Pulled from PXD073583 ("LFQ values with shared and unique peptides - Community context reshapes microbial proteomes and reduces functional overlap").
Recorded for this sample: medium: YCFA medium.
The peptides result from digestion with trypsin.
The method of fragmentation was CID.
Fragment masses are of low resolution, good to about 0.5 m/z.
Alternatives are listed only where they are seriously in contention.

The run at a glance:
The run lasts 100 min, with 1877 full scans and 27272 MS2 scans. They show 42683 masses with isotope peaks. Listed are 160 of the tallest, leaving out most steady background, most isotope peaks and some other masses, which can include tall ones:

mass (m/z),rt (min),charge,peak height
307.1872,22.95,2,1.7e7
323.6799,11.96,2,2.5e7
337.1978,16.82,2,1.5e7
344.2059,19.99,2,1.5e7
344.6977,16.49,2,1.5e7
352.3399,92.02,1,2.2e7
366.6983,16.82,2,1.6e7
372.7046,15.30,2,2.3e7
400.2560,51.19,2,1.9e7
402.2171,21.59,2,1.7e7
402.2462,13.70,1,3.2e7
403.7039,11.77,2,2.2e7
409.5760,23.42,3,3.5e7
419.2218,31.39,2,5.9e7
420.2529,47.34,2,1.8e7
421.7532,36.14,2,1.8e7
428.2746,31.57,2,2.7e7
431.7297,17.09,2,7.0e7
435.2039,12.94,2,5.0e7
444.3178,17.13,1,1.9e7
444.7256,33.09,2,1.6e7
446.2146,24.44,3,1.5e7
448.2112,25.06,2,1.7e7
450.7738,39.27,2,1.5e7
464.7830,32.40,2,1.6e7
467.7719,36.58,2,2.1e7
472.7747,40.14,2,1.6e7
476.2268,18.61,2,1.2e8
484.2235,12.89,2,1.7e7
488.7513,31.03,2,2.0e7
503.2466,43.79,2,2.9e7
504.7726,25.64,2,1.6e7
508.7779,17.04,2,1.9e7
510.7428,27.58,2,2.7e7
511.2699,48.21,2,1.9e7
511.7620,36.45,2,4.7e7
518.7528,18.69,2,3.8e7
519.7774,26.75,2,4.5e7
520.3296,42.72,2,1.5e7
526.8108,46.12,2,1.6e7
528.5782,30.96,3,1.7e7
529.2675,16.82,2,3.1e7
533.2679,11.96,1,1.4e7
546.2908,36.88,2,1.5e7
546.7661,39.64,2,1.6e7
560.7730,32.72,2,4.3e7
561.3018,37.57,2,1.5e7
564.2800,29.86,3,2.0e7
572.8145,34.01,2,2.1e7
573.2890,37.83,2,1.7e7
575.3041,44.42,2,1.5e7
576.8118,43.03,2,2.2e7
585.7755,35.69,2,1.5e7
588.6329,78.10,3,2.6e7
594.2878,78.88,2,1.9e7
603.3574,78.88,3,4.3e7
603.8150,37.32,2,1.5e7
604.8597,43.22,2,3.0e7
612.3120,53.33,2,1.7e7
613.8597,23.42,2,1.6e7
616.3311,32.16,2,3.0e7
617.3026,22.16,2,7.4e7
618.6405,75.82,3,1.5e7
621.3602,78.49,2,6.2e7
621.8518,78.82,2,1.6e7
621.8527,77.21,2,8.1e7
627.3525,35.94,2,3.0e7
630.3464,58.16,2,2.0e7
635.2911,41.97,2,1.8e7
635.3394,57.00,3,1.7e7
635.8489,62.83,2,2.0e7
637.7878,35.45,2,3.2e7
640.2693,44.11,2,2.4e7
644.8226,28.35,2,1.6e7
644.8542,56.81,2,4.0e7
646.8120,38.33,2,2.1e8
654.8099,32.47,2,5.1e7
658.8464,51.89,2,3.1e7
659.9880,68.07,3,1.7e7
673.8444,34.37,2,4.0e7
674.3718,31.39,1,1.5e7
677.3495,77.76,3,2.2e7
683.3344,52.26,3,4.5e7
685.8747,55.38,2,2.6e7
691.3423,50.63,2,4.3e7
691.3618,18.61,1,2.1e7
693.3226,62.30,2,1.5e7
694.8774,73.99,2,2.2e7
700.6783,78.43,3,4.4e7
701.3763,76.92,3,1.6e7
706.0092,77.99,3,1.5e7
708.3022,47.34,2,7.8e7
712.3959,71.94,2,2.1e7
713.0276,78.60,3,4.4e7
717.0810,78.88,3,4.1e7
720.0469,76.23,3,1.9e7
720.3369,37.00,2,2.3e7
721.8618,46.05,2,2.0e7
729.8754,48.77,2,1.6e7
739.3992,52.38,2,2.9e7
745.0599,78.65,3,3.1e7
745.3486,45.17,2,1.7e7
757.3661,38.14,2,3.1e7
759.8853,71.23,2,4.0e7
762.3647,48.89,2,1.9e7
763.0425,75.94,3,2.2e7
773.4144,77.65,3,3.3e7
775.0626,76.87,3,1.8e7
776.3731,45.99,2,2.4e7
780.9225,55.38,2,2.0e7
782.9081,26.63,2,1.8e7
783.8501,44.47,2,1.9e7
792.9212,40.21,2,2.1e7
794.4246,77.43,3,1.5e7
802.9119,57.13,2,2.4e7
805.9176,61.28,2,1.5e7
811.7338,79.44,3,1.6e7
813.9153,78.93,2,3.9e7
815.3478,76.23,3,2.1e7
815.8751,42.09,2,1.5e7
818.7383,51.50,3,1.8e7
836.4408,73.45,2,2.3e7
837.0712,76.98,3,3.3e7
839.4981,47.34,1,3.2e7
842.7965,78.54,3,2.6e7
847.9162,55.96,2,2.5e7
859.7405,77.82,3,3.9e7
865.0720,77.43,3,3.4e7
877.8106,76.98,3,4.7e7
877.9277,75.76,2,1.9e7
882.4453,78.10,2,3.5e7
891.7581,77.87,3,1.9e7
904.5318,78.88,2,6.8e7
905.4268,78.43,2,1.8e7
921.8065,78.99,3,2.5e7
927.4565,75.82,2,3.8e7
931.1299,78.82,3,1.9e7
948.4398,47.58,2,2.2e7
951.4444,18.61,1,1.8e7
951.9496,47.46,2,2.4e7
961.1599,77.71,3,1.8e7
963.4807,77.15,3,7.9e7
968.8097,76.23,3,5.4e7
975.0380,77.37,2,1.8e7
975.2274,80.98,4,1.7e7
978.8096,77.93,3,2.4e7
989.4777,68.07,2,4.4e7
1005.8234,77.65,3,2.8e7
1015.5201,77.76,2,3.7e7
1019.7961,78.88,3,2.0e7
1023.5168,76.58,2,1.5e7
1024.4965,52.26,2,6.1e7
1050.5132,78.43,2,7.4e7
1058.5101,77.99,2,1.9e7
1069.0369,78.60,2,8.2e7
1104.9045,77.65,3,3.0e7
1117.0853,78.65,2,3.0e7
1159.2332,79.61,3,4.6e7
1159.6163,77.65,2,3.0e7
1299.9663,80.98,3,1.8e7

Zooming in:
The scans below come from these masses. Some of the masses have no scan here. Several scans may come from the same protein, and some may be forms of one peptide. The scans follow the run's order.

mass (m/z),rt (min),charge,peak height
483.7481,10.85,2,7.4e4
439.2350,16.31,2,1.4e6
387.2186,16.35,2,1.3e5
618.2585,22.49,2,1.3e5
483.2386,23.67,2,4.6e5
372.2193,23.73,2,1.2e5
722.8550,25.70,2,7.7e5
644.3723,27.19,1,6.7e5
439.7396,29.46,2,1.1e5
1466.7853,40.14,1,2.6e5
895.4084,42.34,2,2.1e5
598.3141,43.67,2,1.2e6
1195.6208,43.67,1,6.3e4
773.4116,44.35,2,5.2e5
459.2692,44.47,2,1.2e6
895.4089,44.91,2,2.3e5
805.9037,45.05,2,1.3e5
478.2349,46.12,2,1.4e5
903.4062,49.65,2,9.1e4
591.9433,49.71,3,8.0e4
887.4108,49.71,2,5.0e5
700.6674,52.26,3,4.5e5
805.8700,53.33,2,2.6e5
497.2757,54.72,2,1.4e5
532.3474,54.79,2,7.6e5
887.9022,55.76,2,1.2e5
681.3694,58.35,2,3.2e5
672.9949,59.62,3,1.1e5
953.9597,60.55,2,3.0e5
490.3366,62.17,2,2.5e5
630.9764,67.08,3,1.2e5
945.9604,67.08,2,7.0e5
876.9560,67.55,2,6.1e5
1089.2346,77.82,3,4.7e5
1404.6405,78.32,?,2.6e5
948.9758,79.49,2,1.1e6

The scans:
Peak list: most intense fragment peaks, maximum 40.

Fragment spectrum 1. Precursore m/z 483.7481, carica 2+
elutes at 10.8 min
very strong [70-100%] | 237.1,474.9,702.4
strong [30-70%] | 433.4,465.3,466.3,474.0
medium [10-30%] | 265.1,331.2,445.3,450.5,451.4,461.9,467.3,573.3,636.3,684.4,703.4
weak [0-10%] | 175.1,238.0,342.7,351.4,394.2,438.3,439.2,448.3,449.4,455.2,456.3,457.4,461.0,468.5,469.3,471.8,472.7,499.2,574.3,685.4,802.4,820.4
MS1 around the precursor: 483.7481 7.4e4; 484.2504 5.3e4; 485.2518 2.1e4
Assigned peaks: 237.1 [a(2)], 265.1 [b(2)], 331.2 [y(3)], 394.2 [b(3)], 433.4 [y(7)^2+], 445.3 [y(4)], 474.9 [prec-18^2+], 573.3 [y(5)], 574.3 [y(5) isotope], 636.3 [b(5)], 684.4 [y(6)-18], 702.4 [y(6)], 703.4 [y(6) isotope], 802.4 [b(7)-18], 820.4 [b(7)]
Sequences that fit:
* TYEKNPSK (0.99)

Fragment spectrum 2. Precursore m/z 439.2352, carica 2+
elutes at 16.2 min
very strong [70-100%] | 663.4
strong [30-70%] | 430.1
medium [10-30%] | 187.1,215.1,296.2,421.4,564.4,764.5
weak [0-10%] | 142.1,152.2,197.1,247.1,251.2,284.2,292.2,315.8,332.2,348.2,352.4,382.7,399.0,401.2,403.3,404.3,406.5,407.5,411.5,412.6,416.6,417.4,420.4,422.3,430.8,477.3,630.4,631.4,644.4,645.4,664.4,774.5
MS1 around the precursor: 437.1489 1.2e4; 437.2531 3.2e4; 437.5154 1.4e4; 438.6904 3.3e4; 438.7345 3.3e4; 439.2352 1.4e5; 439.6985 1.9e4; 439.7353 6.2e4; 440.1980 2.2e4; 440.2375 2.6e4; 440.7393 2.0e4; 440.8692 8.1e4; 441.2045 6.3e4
Assigned peaks: 187.1 [a(2)], 197.1 [b(2)-18], 215.1 [b(2)], 296.2 [b(3)-18], 332.2 [y(6)^2+], 348.2 [y(3)], 401.2 [b(4)], 430.1 [prec-18^2+], 477.3 [y(4)], 564.4 [y(5)], 644.4 [b(6)], 663.4 [y(6)], 664.4 [y(6) isotope], 764.5 [y(7)]
Sequences that fit:
* ITVSENSK (0.99)

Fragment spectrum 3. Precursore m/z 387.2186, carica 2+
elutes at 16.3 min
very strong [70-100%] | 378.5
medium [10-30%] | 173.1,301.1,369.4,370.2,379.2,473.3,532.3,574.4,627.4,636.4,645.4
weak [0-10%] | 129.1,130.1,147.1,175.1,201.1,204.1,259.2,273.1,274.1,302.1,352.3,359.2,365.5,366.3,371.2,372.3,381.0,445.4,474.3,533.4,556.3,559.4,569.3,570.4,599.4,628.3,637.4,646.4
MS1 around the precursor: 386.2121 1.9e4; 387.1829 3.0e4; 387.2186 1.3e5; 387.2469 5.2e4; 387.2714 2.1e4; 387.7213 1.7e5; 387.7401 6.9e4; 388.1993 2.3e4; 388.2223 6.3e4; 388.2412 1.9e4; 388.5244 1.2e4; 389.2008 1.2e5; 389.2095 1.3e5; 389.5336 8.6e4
Assigned peaks: 129.1 [y(1)-18], 147.1 [y(1)], 201.1 [y(2)-17], 273.1 [a(2)], 301.1 [b(2)], 372.3 [b(3)], 378.5 [prec-18^2+], 473.3 [y(5)], 474.3 [y(5) isotope], 556.3 [b(5)], 627.4 [b(6)], 628.3 [b(6) isotope], 636.4 [y(6)], 637.4 [y(6) isotope]
Sequences that fit:
* HYAIAAK (0.98)

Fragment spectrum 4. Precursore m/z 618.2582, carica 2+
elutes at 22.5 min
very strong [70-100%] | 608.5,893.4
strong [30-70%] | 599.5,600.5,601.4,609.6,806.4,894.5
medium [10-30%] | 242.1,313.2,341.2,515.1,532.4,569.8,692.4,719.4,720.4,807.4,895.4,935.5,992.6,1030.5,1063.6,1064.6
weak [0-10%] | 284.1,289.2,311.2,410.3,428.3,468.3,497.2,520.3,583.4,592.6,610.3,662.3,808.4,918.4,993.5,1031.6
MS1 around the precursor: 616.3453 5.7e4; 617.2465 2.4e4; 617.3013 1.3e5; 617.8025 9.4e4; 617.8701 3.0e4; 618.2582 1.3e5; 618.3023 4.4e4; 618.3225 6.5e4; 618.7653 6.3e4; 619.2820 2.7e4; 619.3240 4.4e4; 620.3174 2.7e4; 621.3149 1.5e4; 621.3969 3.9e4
Assigned peaks: 284.1 [b(2)-17], 468.3 [y(8)^2+], 520.3 [y(4)], 583.4 [b(5)-18], 692.4 [y(6)], 918.4 [y(8)-17], 935.5 [y(8)]
Sequences that fit:
* WNQDGDNMQK (0.99)

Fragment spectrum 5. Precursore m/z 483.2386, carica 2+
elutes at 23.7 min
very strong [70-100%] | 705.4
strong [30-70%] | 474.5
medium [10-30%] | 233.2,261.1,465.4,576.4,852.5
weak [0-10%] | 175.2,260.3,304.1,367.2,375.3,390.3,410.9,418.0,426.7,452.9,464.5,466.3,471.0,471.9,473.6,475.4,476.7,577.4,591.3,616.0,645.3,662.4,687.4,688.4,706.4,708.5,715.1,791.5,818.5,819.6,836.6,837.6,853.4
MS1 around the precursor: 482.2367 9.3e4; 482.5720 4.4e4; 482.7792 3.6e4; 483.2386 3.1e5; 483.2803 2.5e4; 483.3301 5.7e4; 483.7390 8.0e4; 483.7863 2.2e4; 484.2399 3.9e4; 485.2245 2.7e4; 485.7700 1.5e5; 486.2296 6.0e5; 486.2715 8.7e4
Assigned peaks: 175.2 [y(1)], 233.2 [a(2)], 261.1 [b(2)], 304.1 [y(2)], 375.3 [y(3)], 390.3 [b(3)], 474.5 [prec-18^2+], 576.4 [y(5)], 577.4 [y(5) isotope], 591.3 [b(5)], 662.4 [b(6)], 687.4 [y(6)-18], 705.4 [y(6)], 706.4 [y(6) isotope], 852.5 [y(7)], 853.4 [y(7) isotope]
Sequences that fit:
* IFESNAER (0.85)
* something unlisted (0.15)

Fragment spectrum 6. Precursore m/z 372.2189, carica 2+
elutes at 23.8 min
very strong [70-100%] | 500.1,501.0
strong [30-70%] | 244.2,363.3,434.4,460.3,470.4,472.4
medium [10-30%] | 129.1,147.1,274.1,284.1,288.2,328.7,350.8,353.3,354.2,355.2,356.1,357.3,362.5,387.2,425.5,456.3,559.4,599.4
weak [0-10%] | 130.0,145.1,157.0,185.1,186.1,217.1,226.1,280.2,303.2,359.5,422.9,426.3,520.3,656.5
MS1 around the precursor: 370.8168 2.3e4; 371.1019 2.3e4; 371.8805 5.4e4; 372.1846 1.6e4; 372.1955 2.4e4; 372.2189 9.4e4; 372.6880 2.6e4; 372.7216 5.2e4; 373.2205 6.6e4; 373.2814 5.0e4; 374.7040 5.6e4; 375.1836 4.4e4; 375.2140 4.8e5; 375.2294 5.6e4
Assigned peaks: 129.1 [y(1)-18], 145.1 [b(2)], 147.1 [y(1)], 226.1 [y(2)-18], 244.2 [y(2)], 274.1 [b(3)], 328.7 [y(6)^2+], 357.3 [y(3)], 363.3 [prec-18^2+], 387.2 [b(4)], 470.4 [y(4)], 599.4 [y(5)], 656.5 [y(6)]
Sequences that fit:
* SGEIIPK (0.99)

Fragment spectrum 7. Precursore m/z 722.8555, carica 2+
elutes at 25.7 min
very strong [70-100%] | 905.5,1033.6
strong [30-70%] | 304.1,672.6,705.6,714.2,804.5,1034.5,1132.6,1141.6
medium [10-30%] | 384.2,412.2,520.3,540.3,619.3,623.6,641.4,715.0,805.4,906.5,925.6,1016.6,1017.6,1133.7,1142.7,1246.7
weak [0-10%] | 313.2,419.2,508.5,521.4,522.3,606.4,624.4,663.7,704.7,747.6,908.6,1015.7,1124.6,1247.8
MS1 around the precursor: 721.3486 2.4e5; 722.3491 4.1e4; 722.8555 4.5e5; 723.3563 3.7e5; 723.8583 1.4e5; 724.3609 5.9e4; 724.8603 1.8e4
Assigned peaks: 304.1 [y(2)], 313.2 [b(3)], 384.2 [a(4)], 412.2 [b(4)], 419.2 [y(3)], 508.5 [y(9)-18^2+], 520.3 [y(4)], 521.4 [y(4) isotope], 540.3 [b(5)], 619.3 [y(5)], 641.4 [b(6)], 672.6 [y(12)^2+], 714.2 [prec-18^2+], 747.6 [y(6)], 804.5 [y(7)], 805.4 [y(7) isotope], 905.5 [y(8)], 906.5 [y(8) isotope], 908.6 [b(9)-17], 925.6 [b(9)], 1016.6 [y(9)-17], 1017.6 [y(9)-17 isotope], 1033.6 [y(9)], 1034.5 [y(9) isotope], 1124.6 [b(11)-17], 1132.6 [y(10)], 1133.7 [y(10) isotope], 1141.6 [b(11)], 1142.7 [b(11) isotope], 1246.7 [y(11)], 1247.8 [y(11) isotope]
Sequences that fit:
* TPNVQTGQVTDER (0.99)

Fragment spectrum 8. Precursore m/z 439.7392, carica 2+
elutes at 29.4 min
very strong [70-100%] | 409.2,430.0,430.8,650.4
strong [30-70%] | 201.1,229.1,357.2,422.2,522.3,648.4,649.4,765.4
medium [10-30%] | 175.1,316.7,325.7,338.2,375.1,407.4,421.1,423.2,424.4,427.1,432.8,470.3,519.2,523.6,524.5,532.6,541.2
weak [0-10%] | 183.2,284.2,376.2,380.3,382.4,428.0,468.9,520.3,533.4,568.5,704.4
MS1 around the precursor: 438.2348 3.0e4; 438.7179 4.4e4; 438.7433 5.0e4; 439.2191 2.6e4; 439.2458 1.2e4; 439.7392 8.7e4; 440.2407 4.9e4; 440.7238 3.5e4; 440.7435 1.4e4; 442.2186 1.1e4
Assigned peaks: 175.1 [y(1)], 201.1 [a(2)], 229.1 [b(2)], 325.7 [y(5)^2+], 338.2 [y(2)], 357.2 [b(3)], 409.2 [y(3)], 430.8 [prec-18^2+], 470.3 [b(4)], 522.3 [y(4)], 541.2 [b(5)], 650.4 [y(5)], 704.4 [b(6)], 765.4 [y(6)]
Sequences that fit:
* IDQIAYR (0.95)

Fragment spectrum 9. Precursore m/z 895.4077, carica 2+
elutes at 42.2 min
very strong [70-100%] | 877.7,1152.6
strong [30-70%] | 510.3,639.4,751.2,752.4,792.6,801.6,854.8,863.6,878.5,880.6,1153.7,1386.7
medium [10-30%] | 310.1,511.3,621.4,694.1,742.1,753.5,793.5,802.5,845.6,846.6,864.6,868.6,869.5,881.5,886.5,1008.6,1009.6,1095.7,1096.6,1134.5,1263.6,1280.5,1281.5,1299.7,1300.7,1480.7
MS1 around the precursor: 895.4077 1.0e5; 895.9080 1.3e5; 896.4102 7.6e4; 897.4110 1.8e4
Assigned peaks: 310.1 [y(2)], 510.3 [y(4)], 511.3 [y(4) isotope], 621.4 [y(5)-18 or b(6)-17], 639.4 [y(5)], 694.1 [y(12)^2+], 751.2 [y(13)^2+], 801.6 [y(14)^2+], 880.6 [y(7)], 881.5 [y(7) isotope], 886.5 [prec-18^2+], 1008.6 [y(8)], 1009.6 [y(8) isotope], 1095.7 [y(9)], 1096.6 [y(9) isotope], 1134.5 [b(11)-17], 1152.6 [y(10)], 1153.7 [y(10) isotope], 1263.6 [b(12)-17], 1280.5 [b(12)], 1281.5 [b(12) isotope], 1299.7 [y(11)], 1300.7 [y(11) isotope], 1386.7 [y(12)], 1480.7 [b(14)]
Sequences that fit:
* GMTNSM(ox)GSQQLESLYK (0.99)

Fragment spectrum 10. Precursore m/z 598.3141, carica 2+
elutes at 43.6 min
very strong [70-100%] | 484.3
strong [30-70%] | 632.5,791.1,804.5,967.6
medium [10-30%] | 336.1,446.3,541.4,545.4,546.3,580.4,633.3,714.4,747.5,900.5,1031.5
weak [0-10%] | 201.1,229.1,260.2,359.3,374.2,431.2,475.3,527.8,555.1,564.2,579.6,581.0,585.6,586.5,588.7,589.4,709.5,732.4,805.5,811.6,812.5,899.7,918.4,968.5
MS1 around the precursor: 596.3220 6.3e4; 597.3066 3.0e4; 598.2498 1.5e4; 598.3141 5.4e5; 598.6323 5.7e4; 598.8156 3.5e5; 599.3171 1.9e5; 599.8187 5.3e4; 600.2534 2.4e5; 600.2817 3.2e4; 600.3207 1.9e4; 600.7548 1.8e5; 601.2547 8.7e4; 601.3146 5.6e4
Assigned peaks: 201.1 [a(2)], 229.1 [b(2)], 260.2 [y(2)], 359.3 [y(3)], 374.2 [b(3)-18], 431.2 [b(4)-18], 446.3 [y(4)], 475.3 [y(9)-18^2+], 484.3 [y(9)^2+], 545.4 [y(5)], 546.3 [b(5)-18], 564.2 [b(5)], 632.5 [y(6)], 732.4 [b(7)-18], 747.5 [y(7)], 804.5 [y(8)], 805.5 [y(8) isotope], 918.4 [b(9)-18], 967.6 [y(9)], 968.5 [y(9) isotope], 1031.5 [b(10)-18]
Sequences that fit:
* EVYGDSVSVLK (0.99)

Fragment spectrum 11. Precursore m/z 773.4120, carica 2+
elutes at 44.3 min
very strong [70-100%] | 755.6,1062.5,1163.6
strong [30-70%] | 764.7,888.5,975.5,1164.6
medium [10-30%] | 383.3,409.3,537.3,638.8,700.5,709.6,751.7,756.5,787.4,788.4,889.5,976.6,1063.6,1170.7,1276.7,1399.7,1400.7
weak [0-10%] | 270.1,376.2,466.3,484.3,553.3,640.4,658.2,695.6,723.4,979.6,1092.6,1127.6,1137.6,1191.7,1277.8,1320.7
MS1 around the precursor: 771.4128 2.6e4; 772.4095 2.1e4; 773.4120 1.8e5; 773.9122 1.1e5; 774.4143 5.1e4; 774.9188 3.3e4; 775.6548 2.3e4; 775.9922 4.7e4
Assigned peaks: 270.1 [b(3)], 383.3 [b(4)], 409.3 [y(3)], 466.3 [b(5)-18], 484.3 [b(5)], 537.3 [y(4)], 553.3 [b(6)-18], 638.8 [y(11)^2+], 640.4 [b(7)-18], 695.6 [y(12)^2+], 700.5 [y(5)], 764.7 [prec-18^2+], 787.4 [y(6)], 788.4 [y(6) isotope], 888.5 [y(7)], 889.5 [y(7) isotope], 975.5 [y(8)], 976.6 [y(8) isotope], 1062.5 [y(9)], 1063.6 [y(9) isotope], 1137.6 [b(11)], 1163.6 [y(10)], 1164.6 [y(10) isotope], 1276.7 [y(11)], 1277.8 [y(11) isotope], 1399.7 [b(13)], 1400.7 [b(13) isotope]
Sequences that fit:
* VGIITSSTSYQYVK (0.99)

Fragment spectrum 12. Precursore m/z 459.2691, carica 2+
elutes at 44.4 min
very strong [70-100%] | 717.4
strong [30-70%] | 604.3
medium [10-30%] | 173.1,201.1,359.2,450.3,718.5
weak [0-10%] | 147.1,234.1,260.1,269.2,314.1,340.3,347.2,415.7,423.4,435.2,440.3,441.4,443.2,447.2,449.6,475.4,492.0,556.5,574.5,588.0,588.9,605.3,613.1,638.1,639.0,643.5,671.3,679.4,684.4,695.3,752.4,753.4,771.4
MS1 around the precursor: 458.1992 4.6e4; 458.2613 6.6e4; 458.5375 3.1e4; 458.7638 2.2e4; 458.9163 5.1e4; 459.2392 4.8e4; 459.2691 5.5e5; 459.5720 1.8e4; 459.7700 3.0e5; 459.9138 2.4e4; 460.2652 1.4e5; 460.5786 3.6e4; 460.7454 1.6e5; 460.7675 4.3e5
Assigned peaks: 147.1 [y(1)], 173.1 [a(2)], 201.1 [b(2)], 234.1 [y(2)], 314.1 [b(3)], 347.2 [y(3)], 359.2 [y(6)^2+], 415.7 [y(7)^2+], 443.2 [b(4)], 450.3 [prec-18^2+], 475.4 [y(4)], 604.3 [y(5)], 605.3 [y(5) isotope], 684.4 [b(6)], 717.4 [y(6)], 718.5 [y(6) isotope], 771.4 [b(7)]
Sequences that fit:
* SLIEQLSK (0.99)

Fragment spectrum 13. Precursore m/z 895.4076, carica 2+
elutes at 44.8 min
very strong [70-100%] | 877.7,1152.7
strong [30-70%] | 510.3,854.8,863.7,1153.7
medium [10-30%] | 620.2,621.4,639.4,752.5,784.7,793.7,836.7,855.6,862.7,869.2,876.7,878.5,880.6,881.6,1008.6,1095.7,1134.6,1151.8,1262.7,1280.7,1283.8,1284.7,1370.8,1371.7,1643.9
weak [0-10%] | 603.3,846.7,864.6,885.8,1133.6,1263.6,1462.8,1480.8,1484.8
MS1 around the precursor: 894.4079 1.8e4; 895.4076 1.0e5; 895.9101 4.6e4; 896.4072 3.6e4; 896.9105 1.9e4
The same precursor as scan 9, but 3 min later. A modification may sit on another residue here, which would move the fragments between the two sites. Recurring here: that scan's b(12), b(14), y(4), y(5), y(7), y(8), y(9) and y(10).
Assigned peaks: 510.3 [y(4)], 620.2 [b(6)-18], 639.4 [y(5)], 752.5 [y(6)], 793.7 [y(14)^2+], 880.6 [y(7)], 881.6 [y(7) isotope], 1008.6 [y(8)], 1095.7 [y(9)], 1133.6 [b(11)-18], 1134.6 [b(11)-17 or y(10)-18], 1152.7 [y(10)], 1153.7 [y(10) isotope], 1262.7 [b(12)-18], 1280.7 [b(12)], 1283.8 [y(11)], 1284.7 [y(11) isotope], 1370.8 [y(12)], 1371.7 [y(12) isotope], 1462.8 [b(14)-18], 1480.8 [b(14)], 1484.8 [y(13)], 1643.9 [b(15)]
Sequences that fit:
* GM(ox)TNSMGSQQLESLYK (0.99)

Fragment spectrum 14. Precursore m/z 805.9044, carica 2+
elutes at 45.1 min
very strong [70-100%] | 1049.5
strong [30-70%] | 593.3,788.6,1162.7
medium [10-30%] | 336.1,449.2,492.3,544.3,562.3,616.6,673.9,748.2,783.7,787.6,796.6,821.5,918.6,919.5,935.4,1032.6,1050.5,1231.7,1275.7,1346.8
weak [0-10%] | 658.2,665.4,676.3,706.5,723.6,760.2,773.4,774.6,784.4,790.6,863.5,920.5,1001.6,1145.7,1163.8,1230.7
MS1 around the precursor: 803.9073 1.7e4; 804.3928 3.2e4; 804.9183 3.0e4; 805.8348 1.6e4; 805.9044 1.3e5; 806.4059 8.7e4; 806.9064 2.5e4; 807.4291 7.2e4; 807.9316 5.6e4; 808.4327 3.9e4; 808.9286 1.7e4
Assigned peaks: 336.1 [b(3)], 449.2 [b(4)], 492.3 [y(5)], 544.3 [b(5)-18], 562.3 [b(5)], 593.3 [y(6)], 658.2 [b(6)-18], 673.9 [y(13)^2+], 676.3 [b(6)], 706.5 [y(7)], 773.4 [b(7)-17], 790.6 [b(7)], 821.5 [y(8)], 918.6 [y(9)-17], 919.5 [y(9)-17 isotope], 935.4 [y(9)], 1001.6 [b(9)-17], 1032.6 [y(10)-17], 1049.5 [y(10)], 1050.5 [y(10) isotope], 1145.7 [y(11)-17], 1162.7 [y(11)], 1163.8 [y(11) isotope], 1275.7 [y(12)], 1346.8 [y(13)]
Sequences that fit:
* TYALINNDITSNSGK (0.99)

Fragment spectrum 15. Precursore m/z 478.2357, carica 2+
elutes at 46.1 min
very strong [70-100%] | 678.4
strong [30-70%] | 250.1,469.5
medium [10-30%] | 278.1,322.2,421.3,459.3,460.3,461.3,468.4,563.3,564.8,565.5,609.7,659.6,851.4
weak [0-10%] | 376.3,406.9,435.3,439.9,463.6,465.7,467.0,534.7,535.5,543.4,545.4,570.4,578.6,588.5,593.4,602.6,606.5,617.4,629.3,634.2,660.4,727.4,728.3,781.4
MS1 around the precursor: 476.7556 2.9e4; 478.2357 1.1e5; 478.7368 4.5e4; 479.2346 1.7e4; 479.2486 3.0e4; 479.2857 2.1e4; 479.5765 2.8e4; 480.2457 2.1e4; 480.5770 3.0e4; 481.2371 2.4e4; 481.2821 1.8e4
Assigned peaks: 250.1 [a(2)], 278.1 [b(2)], 322.2 [y(2)], 421.3 [y(6)^2+], 435.3 [y(3)], 469.5 [prec-18^2+], 563.3 [y(4)], 634.2 [b(5)], 678.4 [y(5)], 781.4 [b(6)]
Sequences that fit:
* NYDQLFR (0.99)

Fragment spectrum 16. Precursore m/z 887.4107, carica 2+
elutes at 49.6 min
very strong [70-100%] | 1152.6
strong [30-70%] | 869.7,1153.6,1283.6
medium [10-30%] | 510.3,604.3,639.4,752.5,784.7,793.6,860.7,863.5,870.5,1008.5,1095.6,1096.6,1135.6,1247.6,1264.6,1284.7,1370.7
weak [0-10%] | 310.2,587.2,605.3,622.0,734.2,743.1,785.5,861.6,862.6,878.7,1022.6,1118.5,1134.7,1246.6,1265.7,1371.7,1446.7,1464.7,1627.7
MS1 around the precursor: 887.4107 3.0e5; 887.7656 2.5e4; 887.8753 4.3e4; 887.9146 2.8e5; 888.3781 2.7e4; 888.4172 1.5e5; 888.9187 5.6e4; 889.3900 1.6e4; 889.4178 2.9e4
Against scan 13, the neutral mass is about 15.99 Da lighter. Shared peaks include scan 13's y(5), y(6), y(8), y(9), y(10), y(11), y(12) and y(14)^2+. Shifted by that mass: that scan's b(12) to 1264.6, b(14) to 1464.7, b(15) to 1627.7.
Assigned peaks: 310.2 [y(2)], 510.3 [y(4)], 604.3 [b(6)-18], 639.4 [y(5)], 743.1 [y(13)^2+], 752.5 [y(6)], 784.7 [y(14)-18^2+], 793.6 [y(14)^2+], 863.5 [y(7)-17], 1008.5 [y(8)], 1022.6 [b(10)], 1095.6 [y(9)], 1096.6 [y(9) isotope], 1118.5 [b(11)-17], 1134.7 [y(10)-18], 1135.6 [b(11) or y(10)-17], 1152.6 [y(10)], 1153.6 [y(10) isotope], 1246.6 [b(12)-18], 1247.6 [b(12)-17], 1264.6 [b(12)], 1265.7 [b(12) isotope], 1283.6 [y(11)], 1284.7 [y(11) isotope], 1370.7 [y(12)], 1371.7 [y(12) isotope], 1446.7 [b(14)-18], 1464.7 [b(14)], 1627.7 [b(15)]
Sequences that fit:
* GMTNSMGSQQLESLYK (0.99)

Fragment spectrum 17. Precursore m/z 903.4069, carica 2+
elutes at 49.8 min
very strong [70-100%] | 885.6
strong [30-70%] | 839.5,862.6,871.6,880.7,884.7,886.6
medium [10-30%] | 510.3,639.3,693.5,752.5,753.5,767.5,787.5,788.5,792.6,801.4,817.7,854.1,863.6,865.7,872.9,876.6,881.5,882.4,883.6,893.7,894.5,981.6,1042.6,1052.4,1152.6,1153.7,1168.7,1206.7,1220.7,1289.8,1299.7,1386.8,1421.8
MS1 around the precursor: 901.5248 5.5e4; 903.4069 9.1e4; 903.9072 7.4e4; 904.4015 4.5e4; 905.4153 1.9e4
Relative to scan 9, this peptide measures about 16.00 Da heavier. The peaks in common include that scan's y(4), y(5), y(7), y(10), y(11), y(12) and y(14)^2+.
Assigned peaks: 510.3 [y(4)], 639.3 [y(5)], 752.5 [y(6)], 801.4 [y(14)^2+], 862.6 [y(7)-18], 863.6 [y(7)-18 isotope], 880.7 [y(7)], 1152.6 [y(10)], 1153.7 [y(10) isotope], 1299.7 [y(11)], 1386.8 [y(12)]
Sequences that fit:
* GM(ox)TNSM(ox)GSQQLESLYK (0.99)

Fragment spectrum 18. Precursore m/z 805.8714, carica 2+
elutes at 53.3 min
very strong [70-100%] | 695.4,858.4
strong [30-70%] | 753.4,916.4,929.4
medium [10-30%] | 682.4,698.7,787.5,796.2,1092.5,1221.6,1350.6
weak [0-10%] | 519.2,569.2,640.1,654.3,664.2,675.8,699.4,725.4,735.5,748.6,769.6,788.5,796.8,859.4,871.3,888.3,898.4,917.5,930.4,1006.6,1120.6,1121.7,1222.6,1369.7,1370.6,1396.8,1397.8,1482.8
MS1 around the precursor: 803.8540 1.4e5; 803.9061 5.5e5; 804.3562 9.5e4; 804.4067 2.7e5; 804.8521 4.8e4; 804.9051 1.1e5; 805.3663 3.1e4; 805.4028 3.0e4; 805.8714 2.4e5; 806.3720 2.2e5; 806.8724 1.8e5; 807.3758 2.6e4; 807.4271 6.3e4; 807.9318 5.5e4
Assigned peaks: 519.2 [b(4)], 654.3 [a(5)], 664.2 [b(5)-18], 675.8 [y(11)^2+], 682.4 [b(5)], 695.4 [y(6)], 725.4 [a(6)], 735.5 [b(6)-18], 753.4 [b(6)], 796.8 [prec-18^2+], 858.4 [y(7)], 859.4 [y(7) isotope], 898.4 [b(7)-18], 916.4 [b(7)], 917.5 [b(7) isotope], 929.4 [y(8)], 930.4 [y(8) isotope], 1092.5 [y(9)], 1221.6 [y(10)], 1222.6 [y(10) isotope], 1350.6 [y(11)]
Sequences that fit:
* IFEEYAYPYNSSK (0.99)

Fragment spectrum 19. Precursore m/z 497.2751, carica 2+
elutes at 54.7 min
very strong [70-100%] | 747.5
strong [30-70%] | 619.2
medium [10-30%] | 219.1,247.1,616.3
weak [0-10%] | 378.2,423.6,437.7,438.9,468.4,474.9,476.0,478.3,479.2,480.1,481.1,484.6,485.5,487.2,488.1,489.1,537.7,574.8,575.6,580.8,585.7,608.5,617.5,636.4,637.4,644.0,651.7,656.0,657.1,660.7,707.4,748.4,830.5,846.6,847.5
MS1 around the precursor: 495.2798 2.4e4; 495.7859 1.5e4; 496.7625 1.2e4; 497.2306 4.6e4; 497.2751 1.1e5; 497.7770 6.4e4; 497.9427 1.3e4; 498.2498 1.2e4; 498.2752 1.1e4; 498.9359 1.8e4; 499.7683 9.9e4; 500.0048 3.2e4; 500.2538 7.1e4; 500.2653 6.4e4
Assigned peaks: 219.1 [a(2)], 247.1 [b(2)], 378.2 [b(3)], 488.1 [prec-18^2+], 616.3 [y(5)], 617.5 [y(5) isotope], 747.5 [y(6)], 748.4 [y(6) isotope], 830.5 [b(7)-17], 846.6 [y(7)], 847.5 [b(7)]
Sequences that fit:
* FVMNELLK (0.75)
* something unlisted (0.25)

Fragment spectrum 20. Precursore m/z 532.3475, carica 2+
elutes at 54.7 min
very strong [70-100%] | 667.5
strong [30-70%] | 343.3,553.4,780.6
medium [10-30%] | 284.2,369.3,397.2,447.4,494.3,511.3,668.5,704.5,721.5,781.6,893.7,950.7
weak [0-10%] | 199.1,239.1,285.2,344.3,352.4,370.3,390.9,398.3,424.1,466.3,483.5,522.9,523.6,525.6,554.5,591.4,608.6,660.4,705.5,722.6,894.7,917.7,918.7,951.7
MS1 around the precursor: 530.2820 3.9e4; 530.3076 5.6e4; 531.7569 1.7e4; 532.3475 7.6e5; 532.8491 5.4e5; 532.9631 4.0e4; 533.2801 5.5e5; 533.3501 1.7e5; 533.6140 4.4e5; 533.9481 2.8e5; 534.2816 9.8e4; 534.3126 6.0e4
Assigned peaks: 284.2 [b(3)], 343.3 [y(3)], 369.3 [a(4)], 390.9 [y(7)^2+], 397.2 [b(4)], 398.3 [b(4) isotope], 447.4 [y(8)^2+], 483.5 [a(5)], 494.3 [b(5)-17], 511.3 [b(5)], 553.4 [y(5)], 554.5 [y(5) isotope], 591.4 [b(6)-17], 608.6 [b(6)], 667.5 [y(6)], 668.5 [y(6) isotope], 704.5 [b(7)-17], 705.5 [b(7)-17 isotope], 721.5 [b(7)], 722.6 [b(7) isotope], 780.6 [y(7)], 781.6 [y(7) isotope], 893.7 [y(8)], 894.7 [y(8) isotope], 917.7 [b(9)], 918.7 [b(9) isotope], 950.7 [y(9)], 951.7 [y(9) isotope]
Sequences that fit:
* IGLINPLPVK (0.99)

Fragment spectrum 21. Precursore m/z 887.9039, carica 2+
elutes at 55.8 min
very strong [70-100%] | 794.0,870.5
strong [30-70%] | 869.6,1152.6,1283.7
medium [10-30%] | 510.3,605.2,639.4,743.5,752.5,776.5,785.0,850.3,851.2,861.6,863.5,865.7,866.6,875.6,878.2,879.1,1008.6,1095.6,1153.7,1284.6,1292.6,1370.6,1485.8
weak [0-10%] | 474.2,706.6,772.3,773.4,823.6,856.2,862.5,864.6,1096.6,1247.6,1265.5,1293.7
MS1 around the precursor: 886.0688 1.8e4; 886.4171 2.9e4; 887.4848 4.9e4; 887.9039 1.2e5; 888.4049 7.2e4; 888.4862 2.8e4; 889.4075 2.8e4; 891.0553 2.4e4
Relative to scan 16, the neutral mass is about 0.99 Da heavier. Shared peaks include that scan's y(6), y(8), y(9), y(10), y(11), y(12), y(13)^2+ and y(14)^2+.
Assigned peaks: 474.2 [b(5)-18], 510.3 [y(4)], 605.2 [b(6)-18], 639.4 [y(5)], 743.5 [y(13)^2+], 752.5 [y(6)], 785.0 [y(14)-18^2+], 794.0 [y(14)^2+], 863.5 [y(7)-17], 1008.6 [y(8)], 1095.6 [y(9)], 1096.6 [y(9) isotope], 1152.6 [y(10)], 1153.7 [y(10) isotope], 1247.6 [b(12)-18], 1265.5 [b(12)], 1283.7 [y(11)], 1284.6 [y(11) isotope], 1370.6 [y(12)], 1485.8 [y(13)]
Sequences that fit:
* GMTN(deam)SMGSQQLESLYK (0.98)

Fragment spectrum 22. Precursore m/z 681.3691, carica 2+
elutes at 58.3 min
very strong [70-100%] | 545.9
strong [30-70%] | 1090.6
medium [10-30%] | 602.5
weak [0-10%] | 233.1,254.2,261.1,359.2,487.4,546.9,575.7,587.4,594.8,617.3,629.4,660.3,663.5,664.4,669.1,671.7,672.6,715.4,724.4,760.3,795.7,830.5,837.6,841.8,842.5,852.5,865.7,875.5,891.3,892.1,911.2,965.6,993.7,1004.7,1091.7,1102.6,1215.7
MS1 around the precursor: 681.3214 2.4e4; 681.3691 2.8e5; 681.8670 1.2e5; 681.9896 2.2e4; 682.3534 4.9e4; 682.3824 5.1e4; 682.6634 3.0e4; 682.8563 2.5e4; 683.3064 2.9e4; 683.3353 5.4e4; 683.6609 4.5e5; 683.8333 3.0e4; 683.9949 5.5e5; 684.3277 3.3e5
Assigned peaks: 254.2 [b(3)-18], 487.4 [y(5)], 545.9 [y(10)^2+], 602.5 [y(6)], 629.4 [b(6)-18], 672.6 [prec-18^2+], 715.4 [y(7)], 760.3 [b(7)], 830.5 [y(8)], 875.5 [b(8)], 993.7 [y(9)], 1090.6 [y(10)], 1091.7 [y(10) isotope], 1102.6 [b(11)], 1215.7 [b(12)]
Sequences that fit:
* GTLPYDIDGAVIK (0.99)

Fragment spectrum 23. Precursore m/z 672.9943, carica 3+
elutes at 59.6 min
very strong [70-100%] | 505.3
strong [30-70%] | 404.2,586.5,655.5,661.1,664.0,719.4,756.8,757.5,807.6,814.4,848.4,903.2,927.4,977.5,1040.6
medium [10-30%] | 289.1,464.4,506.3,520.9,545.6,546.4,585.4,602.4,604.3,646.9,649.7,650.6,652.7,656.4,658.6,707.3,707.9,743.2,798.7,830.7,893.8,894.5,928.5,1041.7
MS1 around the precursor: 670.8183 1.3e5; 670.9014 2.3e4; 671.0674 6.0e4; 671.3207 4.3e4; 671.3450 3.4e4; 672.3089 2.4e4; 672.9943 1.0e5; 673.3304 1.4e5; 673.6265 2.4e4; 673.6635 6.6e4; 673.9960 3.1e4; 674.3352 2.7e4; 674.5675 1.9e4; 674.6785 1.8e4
Assigned peaks: no assignments
Sequences that fit: no confident match

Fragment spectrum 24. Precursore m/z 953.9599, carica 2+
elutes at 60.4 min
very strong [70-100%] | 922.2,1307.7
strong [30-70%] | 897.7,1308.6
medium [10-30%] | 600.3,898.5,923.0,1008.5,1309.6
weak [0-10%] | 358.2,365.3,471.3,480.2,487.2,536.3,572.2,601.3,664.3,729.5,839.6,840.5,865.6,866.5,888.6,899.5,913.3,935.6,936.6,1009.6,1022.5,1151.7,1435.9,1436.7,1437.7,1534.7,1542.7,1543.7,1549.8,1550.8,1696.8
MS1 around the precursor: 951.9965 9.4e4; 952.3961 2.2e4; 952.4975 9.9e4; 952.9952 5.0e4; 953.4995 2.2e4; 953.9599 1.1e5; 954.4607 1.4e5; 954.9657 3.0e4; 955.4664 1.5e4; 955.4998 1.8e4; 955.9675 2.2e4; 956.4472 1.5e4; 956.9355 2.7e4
Assigned peaks: 358.2 [b(3)], 365.3 [y(3)], 471.3 [b(4)], 480.2 [y(4)], 572.2 [a(5)], 600.3 [b(5)], 601.3 [b(5) isotope], 664.3 [y(6)], 888.6 [y(16)-18^2+], 897.7 [y(16)^2+], 899.5 [b(8)], 1008.5 [y(9)], 1009.6 [y(9) isotope], 1307.7 [y(12)], 1308.6 [y(12) isotope], 1436.7 [y(13)], 1437.7 [y(13) isotope], 1542.7 [b(14)], 1543.7 [b(14) isotope], 1549.8 [y(14)], 1550.8 [y(14) isotope], 1696.8 [y(15)]
Sequences that fit:
* IPM(ox)LEPSDSQEALDFAK (0.99)

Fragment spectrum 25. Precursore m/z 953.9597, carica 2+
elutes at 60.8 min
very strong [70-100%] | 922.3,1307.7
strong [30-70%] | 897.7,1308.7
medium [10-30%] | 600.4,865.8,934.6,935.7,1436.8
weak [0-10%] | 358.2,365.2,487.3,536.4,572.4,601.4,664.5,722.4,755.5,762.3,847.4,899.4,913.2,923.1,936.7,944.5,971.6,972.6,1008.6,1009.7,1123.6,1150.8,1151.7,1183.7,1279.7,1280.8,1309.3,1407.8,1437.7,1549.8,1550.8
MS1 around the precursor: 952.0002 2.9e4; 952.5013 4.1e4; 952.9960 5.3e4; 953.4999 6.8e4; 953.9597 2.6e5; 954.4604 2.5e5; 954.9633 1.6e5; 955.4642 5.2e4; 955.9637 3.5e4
The same precursor as scan 24 and at about the same time. The peaks in common include scan 24's b(8), y(3), y(6), y(9), y(12), y(13), y(14) and y(16)^2+.
Assigned peaks: 358.2 [b(3)], 365.2 [y(3)], 572.4 [a(5)], 600.4 [b(5)], 601.4 [b(5) isotope], 664.5 [y(6)], 897.7 [y(16)^2+], 899.4 [b(8)], 1008.6 [y(9)], 1009.7 [y(9) isotope], 1123.6 [y(10)], 1307.7 [y(12)], 1308.7 [y(12) isotope], 1436.8 [y(13)], 1437.7 [y(13) isotope], 1549.8 [y(14)], 1550.8 [y(14) isotope]
Sequences that fit:
* IPM(ox)LEPSDSQEALDFAK (0.99)

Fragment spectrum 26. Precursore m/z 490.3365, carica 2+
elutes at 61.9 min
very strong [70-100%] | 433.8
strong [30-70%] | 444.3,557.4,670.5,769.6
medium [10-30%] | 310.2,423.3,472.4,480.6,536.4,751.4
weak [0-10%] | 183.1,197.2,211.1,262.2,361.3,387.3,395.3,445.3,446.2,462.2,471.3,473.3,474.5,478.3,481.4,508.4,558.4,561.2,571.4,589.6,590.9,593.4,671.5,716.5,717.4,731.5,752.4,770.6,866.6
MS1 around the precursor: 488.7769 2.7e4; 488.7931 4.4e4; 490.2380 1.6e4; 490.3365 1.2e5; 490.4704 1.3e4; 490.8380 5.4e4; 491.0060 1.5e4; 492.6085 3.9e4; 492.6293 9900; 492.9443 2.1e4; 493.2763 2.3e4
Assigned peaks: 183.1 [a(2)], 211.1 [b(2)], 310.2 [b(3)], 387.3 [y(3)], 395.3 [a(4)], 423.3 [b(4)], 433.8 [y(8)^2+], 444.3 [y(4)], 445.3 [y(4) isotope], 508.4 [a(5)], 536.4 [b(5)], 557.4 [y(5)], 558.4 [y(5) isotope], 593.4 [b(6)], 670.5 [y(6)], 671.5 [y(6) isotope], 769.6 [y(7)], 770.6 [y(7) isotope], 866.6 [y(8)]
Sequences that fit:
* LPVLIGIVR (0.99)

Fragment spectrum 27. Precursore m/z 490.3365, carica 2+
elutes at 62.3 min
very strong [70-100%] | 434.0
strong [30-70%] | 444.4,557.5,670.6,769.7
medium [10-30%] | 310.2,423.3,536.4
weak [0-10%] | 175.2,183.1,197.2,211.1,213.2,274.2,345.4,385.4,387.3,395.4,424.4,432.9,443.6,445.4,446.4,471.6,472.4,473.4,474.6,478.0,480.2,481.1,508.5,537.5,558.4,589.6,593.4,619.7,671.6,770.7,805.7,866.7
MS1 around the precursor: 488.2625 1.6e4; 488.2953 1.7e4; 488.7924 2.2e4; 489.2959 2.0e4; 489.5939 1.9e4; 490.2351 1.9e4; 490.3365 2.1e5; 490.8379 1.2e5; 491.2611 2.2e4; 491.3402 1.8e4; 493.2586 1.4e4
Same precursor as scan 26 and at about the same time. The peaks in common include that scan's b(6), y(3), y(4), y(5), y(6), y(7), y(8) and y(8)^2+.
Assigned peaks: 175.2 [y(1)], 183.1 [a(2)], 211.1 [b(2)], 274.2 [y(2)], 310.2 [b(3)], 385.4 [y(7)^2+], 387.3 [y(3)], 395.4 [a(4)], 423.3 [b(4)], 424.4 [b(4) isotope], 434.0 [y(8)^2+], 444.4 [y(4)], 445.4 [y(4) isotope], 481.1 [prec-18^2+], 508.5 [a(5)], 536.4 [b(5)], 537.5 [b(5) isotope], 557.5 [y(5)], 558.4 [y(5) isotope], 593.4 [b(6)], 670.6 [y(6)], 671.6 [y(6) isotope], 769.7 [y(7)], 770.7 [y(7) isotope], 805.7 [b(8)], 866.7 [y(8)]
Sequences that fit:
* LPVLIGIVR (0.99)

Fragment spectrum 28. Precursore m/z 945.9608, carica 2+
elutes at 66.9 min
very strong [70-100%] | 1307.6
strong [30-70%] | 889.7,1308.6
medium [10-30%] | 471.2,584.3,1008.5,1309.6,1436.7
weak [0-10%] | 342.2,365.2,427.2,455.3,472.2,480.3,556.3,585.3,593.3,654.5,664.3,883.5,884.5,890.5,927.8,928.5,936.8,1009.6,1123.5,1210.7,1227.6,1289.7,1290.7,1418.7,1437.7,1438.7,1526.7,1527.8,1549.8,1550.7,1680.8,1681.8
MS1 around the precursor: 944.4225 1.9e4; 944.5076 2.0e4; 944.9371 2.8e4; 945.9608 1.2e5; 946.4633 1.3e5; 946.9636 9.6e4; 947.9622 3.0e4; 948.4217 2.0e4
Compared with scan 25, the neutral mass is about 16.00 Da lighter. Shared peaks include that scan's y(3), y(6), y(9), y(10), y(12), y(13) and y(14). Moved by the same mass, divided by the ion's charge: that scan's b(3) to 342.2, b(5) to 584.3, b(8) to 883.5, y(16)^2+ to 889.7.
Assigned peaks: 342.2 [b(3)], 365.2 [y(3)], 427.2 [a(4)], 455.3 [b(4)], 480.3 [y(4)], 556.3 [a(5)], 584.3 [b(5)], 585.3 [b(5) isotope], 593.3 [y(5)], 654.5 [y(12)^2+], 664.3 [y(6)], 883.5 [b(8)], 884.5 [b(8) isotope], 889.7 [y(16)^2+], 1008.5 [y(9)], 1009.6 [y(9) isotope], 1123.5 [y(10)], 1227.6 [b(11)], 1289.7 [y(12)-18], 1307.6 [y(12)], 1308.6 [y(12) isotope], 1418.7 [y(13)-18], 1436.7 [y(13)], 1437.7 [y(13) isotope], 1526.7 [b(14)], 1527.8 [b(14) isotope], 1549.8 [y(14)], 1550.7 [y(14) isotope], 1680.8 [y(15)], 1681.8 [y(15) isotope]
Sequences that fit:
* IPMLEPSDSQEALDFAK (0.99)

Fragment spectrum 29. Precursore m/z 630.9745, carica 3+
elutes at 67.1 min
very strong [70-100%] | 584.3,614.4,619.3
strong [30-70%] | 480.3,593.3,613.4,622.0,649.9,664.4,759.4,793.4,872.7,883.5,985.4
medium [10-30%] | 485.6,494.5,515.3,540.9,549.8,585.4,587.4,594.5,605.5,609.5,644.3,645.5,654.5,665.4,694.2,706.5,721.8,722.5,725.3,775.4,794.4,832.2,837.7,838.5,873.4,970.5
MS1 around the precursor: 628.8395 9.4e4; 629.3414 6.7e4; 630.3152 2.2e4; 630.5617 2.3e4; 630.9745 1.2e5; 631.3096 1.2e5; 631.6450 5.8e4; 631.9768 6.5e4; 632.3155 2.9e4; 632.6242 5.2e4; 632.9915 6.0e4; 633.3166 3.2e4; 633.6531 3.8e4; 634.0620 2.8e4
Same neutral mass as scan 28, in a different charge state and at about the same time. Recurring here: scan 28's b(5), b(8), y(4), y(5), y(6) and y(12)^2+.
Assigned peaks: 480.3 [y(4)], 540.9 [b(10)-18^2+], 549.8 [b(10)^2+], 584.3 [b(5)], 585.4 [b(5) isotope], 593.3 [y(5)], 614.4 [b(11)^2+], 645.5 [y(12)-18^2+], 649.9 [b(12)^2+], 654.5 [y(12)^2+], 664.4 [y(6)], 665.4 [y(6) isotope], 706.5 [b(13)^2+], 775.4 [y(14)^2+ or y(7)-18], 793.4 [y(7)], 794.4 [y(7) isotope], 837.7 [b(15)^2+], 872.7 [b(16)^2+], 883.5 [b(8)], 970.5 [b(9)]
Sequences that fit:
* IPMLEPSDSQEALDFAK (0.99)

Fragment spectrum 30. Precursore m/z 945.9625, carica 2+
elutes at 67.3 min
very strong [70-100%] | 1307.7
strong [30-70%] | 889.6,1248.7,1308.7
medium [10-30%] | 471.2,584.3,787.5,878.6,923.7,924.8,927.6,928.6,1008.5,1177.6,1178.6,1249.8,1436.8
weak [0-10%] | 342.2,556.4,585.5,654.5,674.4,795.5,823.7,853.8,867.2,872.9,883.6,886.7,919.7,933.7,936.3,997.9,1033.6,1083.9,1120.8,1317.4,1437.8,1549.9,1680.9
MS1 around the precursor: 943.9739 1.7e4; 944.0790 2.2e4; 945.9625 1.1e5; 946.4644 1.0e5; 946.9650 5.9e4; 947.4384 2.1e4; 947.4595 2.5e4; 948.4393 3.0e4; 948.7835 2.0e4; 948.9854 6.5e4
The same precursor as scan 28 and at about the same time. Shared peaks include that scan's b(8), y(9), y(12), y(12)^2+, y(13), y(14), y(15) and y(16)^2+.
Assigned peaks: 342.2 [b(3)], 556.4 [a(5)], 584.3 [b(5)], 585.5 [b(5) isotope], 654.5 [y(12)^2+], 883.6 [b(8)], 889.6 [y(16)^2+], 1008.5 [y(9)], 1307.7 [y(12)], 1308.7 [y(12) isotope], 1436.8 [y(13)], 1437.8 [y(13) isotope], 1549.9 [y(14)], 1680.9 [y(15)]
Sequences that fit:
* IPMLEPSDSQEALDFAK (0.90)

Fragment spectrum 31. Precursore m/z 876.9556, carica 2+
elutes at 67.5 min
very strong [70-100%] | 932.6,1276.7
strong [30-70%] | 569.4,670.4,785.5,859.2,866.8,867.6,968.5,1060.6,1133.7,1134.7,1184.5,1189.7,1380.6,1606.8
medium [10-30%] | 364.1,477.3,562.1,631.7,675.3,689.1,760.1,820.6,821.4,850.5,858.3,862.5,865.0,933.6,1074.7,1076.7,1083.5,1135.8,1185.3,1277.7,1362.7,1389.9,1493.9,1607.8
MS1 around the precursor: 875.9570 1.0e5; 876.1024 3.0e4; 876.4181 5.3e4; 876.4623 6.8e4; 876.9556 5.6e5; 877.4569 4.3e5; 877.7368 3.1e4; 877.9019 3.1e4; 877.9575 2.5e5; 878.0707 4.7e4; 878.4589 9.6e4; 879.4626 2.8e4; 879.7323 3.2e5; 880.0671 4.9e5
Assigned peaks: 364.1 [b(3)], 477.3 [b(4)], 569.4 [y(5)], 670.4 [y(6)], 675.3 [b(6)-18], 760.1 [y(13)^2+], 785.5 [y(7)], 821.4 [b(7)], 867.6 [prec-18^2+], 932.6 [y(8)], 933.6 [y(8) isotope], 968.5 [b(8)], 1060.6 [y(9)], 1083.5 [b(9)], 1184.5 [b(10)], 1185.3 [b(10) isotope], 1189.7 [y(10)], 1276.7 [y(11)], 1277.7 [y(11) isotope], 1362.7 [b(12)-18], 1380.6 [b(12)], 1389.9 [y(12)], 1493.9 [b(13)], 1606.8 [b(14)], 1607.8 [b(14) isotope]
Sequences that fit:
* AYEISEQFDTPVLLK (0.99)

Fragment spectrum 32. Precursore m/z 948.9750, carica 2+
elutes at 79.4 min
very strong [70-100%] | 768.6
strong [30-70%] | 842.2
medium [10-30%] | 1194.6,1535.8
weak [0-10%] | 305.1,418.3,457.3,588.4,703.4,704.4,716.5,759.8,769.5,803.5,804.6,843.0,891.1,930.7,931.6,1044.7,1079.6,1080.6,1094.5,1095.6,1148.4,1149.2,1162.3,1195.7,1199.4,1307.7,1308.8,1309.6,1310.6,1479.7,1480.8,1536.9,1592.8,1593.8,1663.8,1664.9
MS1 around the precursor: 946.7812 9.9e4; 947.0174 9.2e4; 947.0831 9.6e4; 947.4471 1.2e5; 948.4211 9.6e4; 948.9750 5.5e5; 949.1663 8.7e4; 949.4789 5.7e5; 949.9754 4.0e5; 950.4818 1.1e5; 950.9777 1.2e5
Assigned peaks: 305.1 [y(3)], 418.3 [y(4)], 588.4 [y(6)], 703.4 [b(6)], 704.4 [b(6) isotope], 716.5 [y(7)], 768.6 [y(14)^2+], 803.5 [y(8)], 804.6 [y(8) isotope], 842.2 [y(15)^2+], 1079.6 [y(10)], 1080.6 [y(10) isotope], 1094.5 [b(9)], 1095.6 [b(9) isotope], 1194.6 [y(11)], 1195.7 [y(11) isotope], 1307.7 [y(12)], 1308.8 [y(12) isotope], 1309.6 [b(11)], 1310.6 [b(11) isotope], 1479.7 [b(13)], 1480.8 [b(13) isotope], 1535.8 [y(14)], 1536.9 [y(14) isotope], 1592.8 [b(14)], 1593.8 [b(14) isotope], 1663.8 [b(15)]
Sequences that fit:
* DVFPMIDEFSQGLIASK (0.99)

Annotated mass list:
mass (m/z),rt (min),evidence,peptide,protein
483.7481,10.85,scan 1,TYEKNPSK,Indolepyruvate oxidoreductase subunit IorA (A0A1M5ZJV5)
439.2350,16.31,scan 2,ITVSENSK,Trk system potassium uptake protein TrkA (A0A1M6AU11)
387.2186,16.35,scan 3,HYAIAAK,Indolepyruvate oxidoreductase subunit IorA (A0A1M5ZJV5)
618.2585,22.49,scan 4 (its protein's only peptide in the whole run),WNQDGDNMQK,Putative multiple sugar transport system substrate-binding protein (A0A1M5V1I0) (rests on one peptide)
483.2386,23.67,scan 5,IFESNAER,Trk system potassium uptake protein TrkA (A0A1M6AU11)
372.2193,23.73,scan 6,SGEIIPK,ligA
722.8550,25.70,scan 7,TPNVQTGQVTDER,"CubicO group peptidase, beta-lactamase class C family (A0A1M5V0B1)"
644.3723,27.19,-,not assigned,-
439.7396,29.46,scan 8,IDQIAYR,ligA
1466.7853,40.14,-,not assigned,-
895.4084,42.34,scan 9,GMTNSM(ox)GSQQLESLYK,Trk system potassium uptake protein TrkA (A0A1M6AU11)
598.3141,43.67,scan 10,EVYGDSVSVLK,Indolepyruvate oxidoreductase subunit IorA (A0A1M5ZJV5)
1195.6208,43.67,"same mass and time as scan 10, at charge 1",EVYGDSVSVLK,Indolepyruvate oxidoreductase subunit IorA (A0A1M5ZJV5)
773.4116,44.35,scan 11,VGIITSSTSYQYVK,Indolepyruvate oxidoreductase subunit IorA (A0A1M5ZJV5)
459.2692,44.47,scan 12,SLIEQLSK,Trk system potassium uptake protein TrkA (A0A1M6AU11)
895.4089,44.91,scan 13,GM(ox)TNSMGSQQLESLYK,Trk system potassium uptake protein TrkA (A0A1M6AU11)
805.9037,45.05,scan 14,TYALINNDITSNSGK,ligA
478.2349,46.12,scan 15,NYDQLFR,Uncharacterized protein (A0A1M6GB80)
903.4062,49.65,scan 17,GM(ox)TNSM(ox)GSQQLESLYK,Trk system potassium uptake protein TrkA (A0A1M6AU11)
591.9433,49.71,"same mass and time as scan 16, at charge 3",GMTNSMGSQQLESLYK,Trk system potassium uptake protein TrkA (A0A1M6AU11)
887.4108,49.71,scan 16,GMTNSMGSQQLESLYK,Trk system potassium uptake protein TrkA (A0A1M6AU11)
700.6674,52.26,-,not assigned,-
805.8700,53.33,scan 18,IFEEYAYPYNSSK,"CubicO group peptidase, beta-lactamase class C family (A0A1M5V0B1)"
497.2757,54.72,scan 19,FVMNELLK (uncertain),"CubicO group peptidase, beta-lactamase class C family (A0A1M5V0B1), if the peptide is right"
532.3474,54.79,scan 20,IGLINPLPVK,Indolepyruvate oxidoreductase subunit IorA (A0A1M5ZJV5)
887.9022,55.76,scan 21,GMTN(deam)SMGSQQLESLYK,Trk system potassium uptake protein TrkA (A0A1M6AU11)
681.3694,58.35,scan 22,GTLPYDIDGAVIK,ligA
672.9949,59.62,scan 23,not assigned,-
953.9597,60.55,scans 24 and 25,IPM(ox)LEPSDSQEALDFAK,Indolepyruvate oxidoreductase subunit IorA (A0A1M5ZJV5)
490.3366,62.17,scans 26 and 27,LPVLIGIVR,Trk system potassium uptake protein TrkA (A0A1M6AU11)
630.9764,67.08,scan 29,IPMLEPSDSQEALDFAK,Indolepyruvate oxidoreductase subunit IorA (A0A1M5ZJV5)
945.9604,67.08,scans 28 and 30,IPMLEPSDSQEALDFAK,Indolepyruvate oxidoreductase subunit IorA (A0A1M5ZJV5)
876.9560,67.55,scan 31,AYEISEQFDTPVLLK,Indolepyruvate oxidoreductase subunit IorA (A0A1M5ZJV5)
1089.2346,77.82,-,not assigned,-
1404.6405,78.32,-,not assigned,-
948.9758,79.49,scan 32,DVFPMIDEFSQGLIASK,Indolepyruvate oxidoreductase subunit IorA (A0A1M5ZJV5)

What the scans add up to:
- Scans 1, 3, 10, 11, 20, 24, 25, 28, 29, 30, 31 and 32: 8 peptides of Indolepyruvate oxidoreductase subunit IorA (SAMN02745229_02347, A0A1M5ZJV5, Butyrivibrio fibrisolvens). These scans cover residues 118-141, 143-157, 181-188, 229-263 and 300-316 of its 582 residues.
- Scans 2, 5, 9, 12, 13, 16, 17, 21, 26 and 27: 5 peptides of Trk system potassium uptake protein TrkA (SAMN02745229_03031, A0A1M6AU11, Butyrivibrio fibrisolvens). These scans cover residues 14-21, 155-162, 177-185, 256-263 and 361-376 of its 454 residues.
- Scans 6, 8, 14 and 22: 4 peptides of DNA ligase (ligA, A0A1M5YT15, Butyrivibrio fibrisolvens). These scans cover residues 273-292, 375-381 and 630-644 of its 667 residues.
- Scans 7 and 18: 2 peptides of CubicO group peptidase, beta-lactamase class C family (SAMN02745229_00811, A0A1M5V0B1, Butyrivibrio fibrisolvens). These scans cover residues 42-54 and 251-263 of its 492 residues. Scan 19 may belong here too.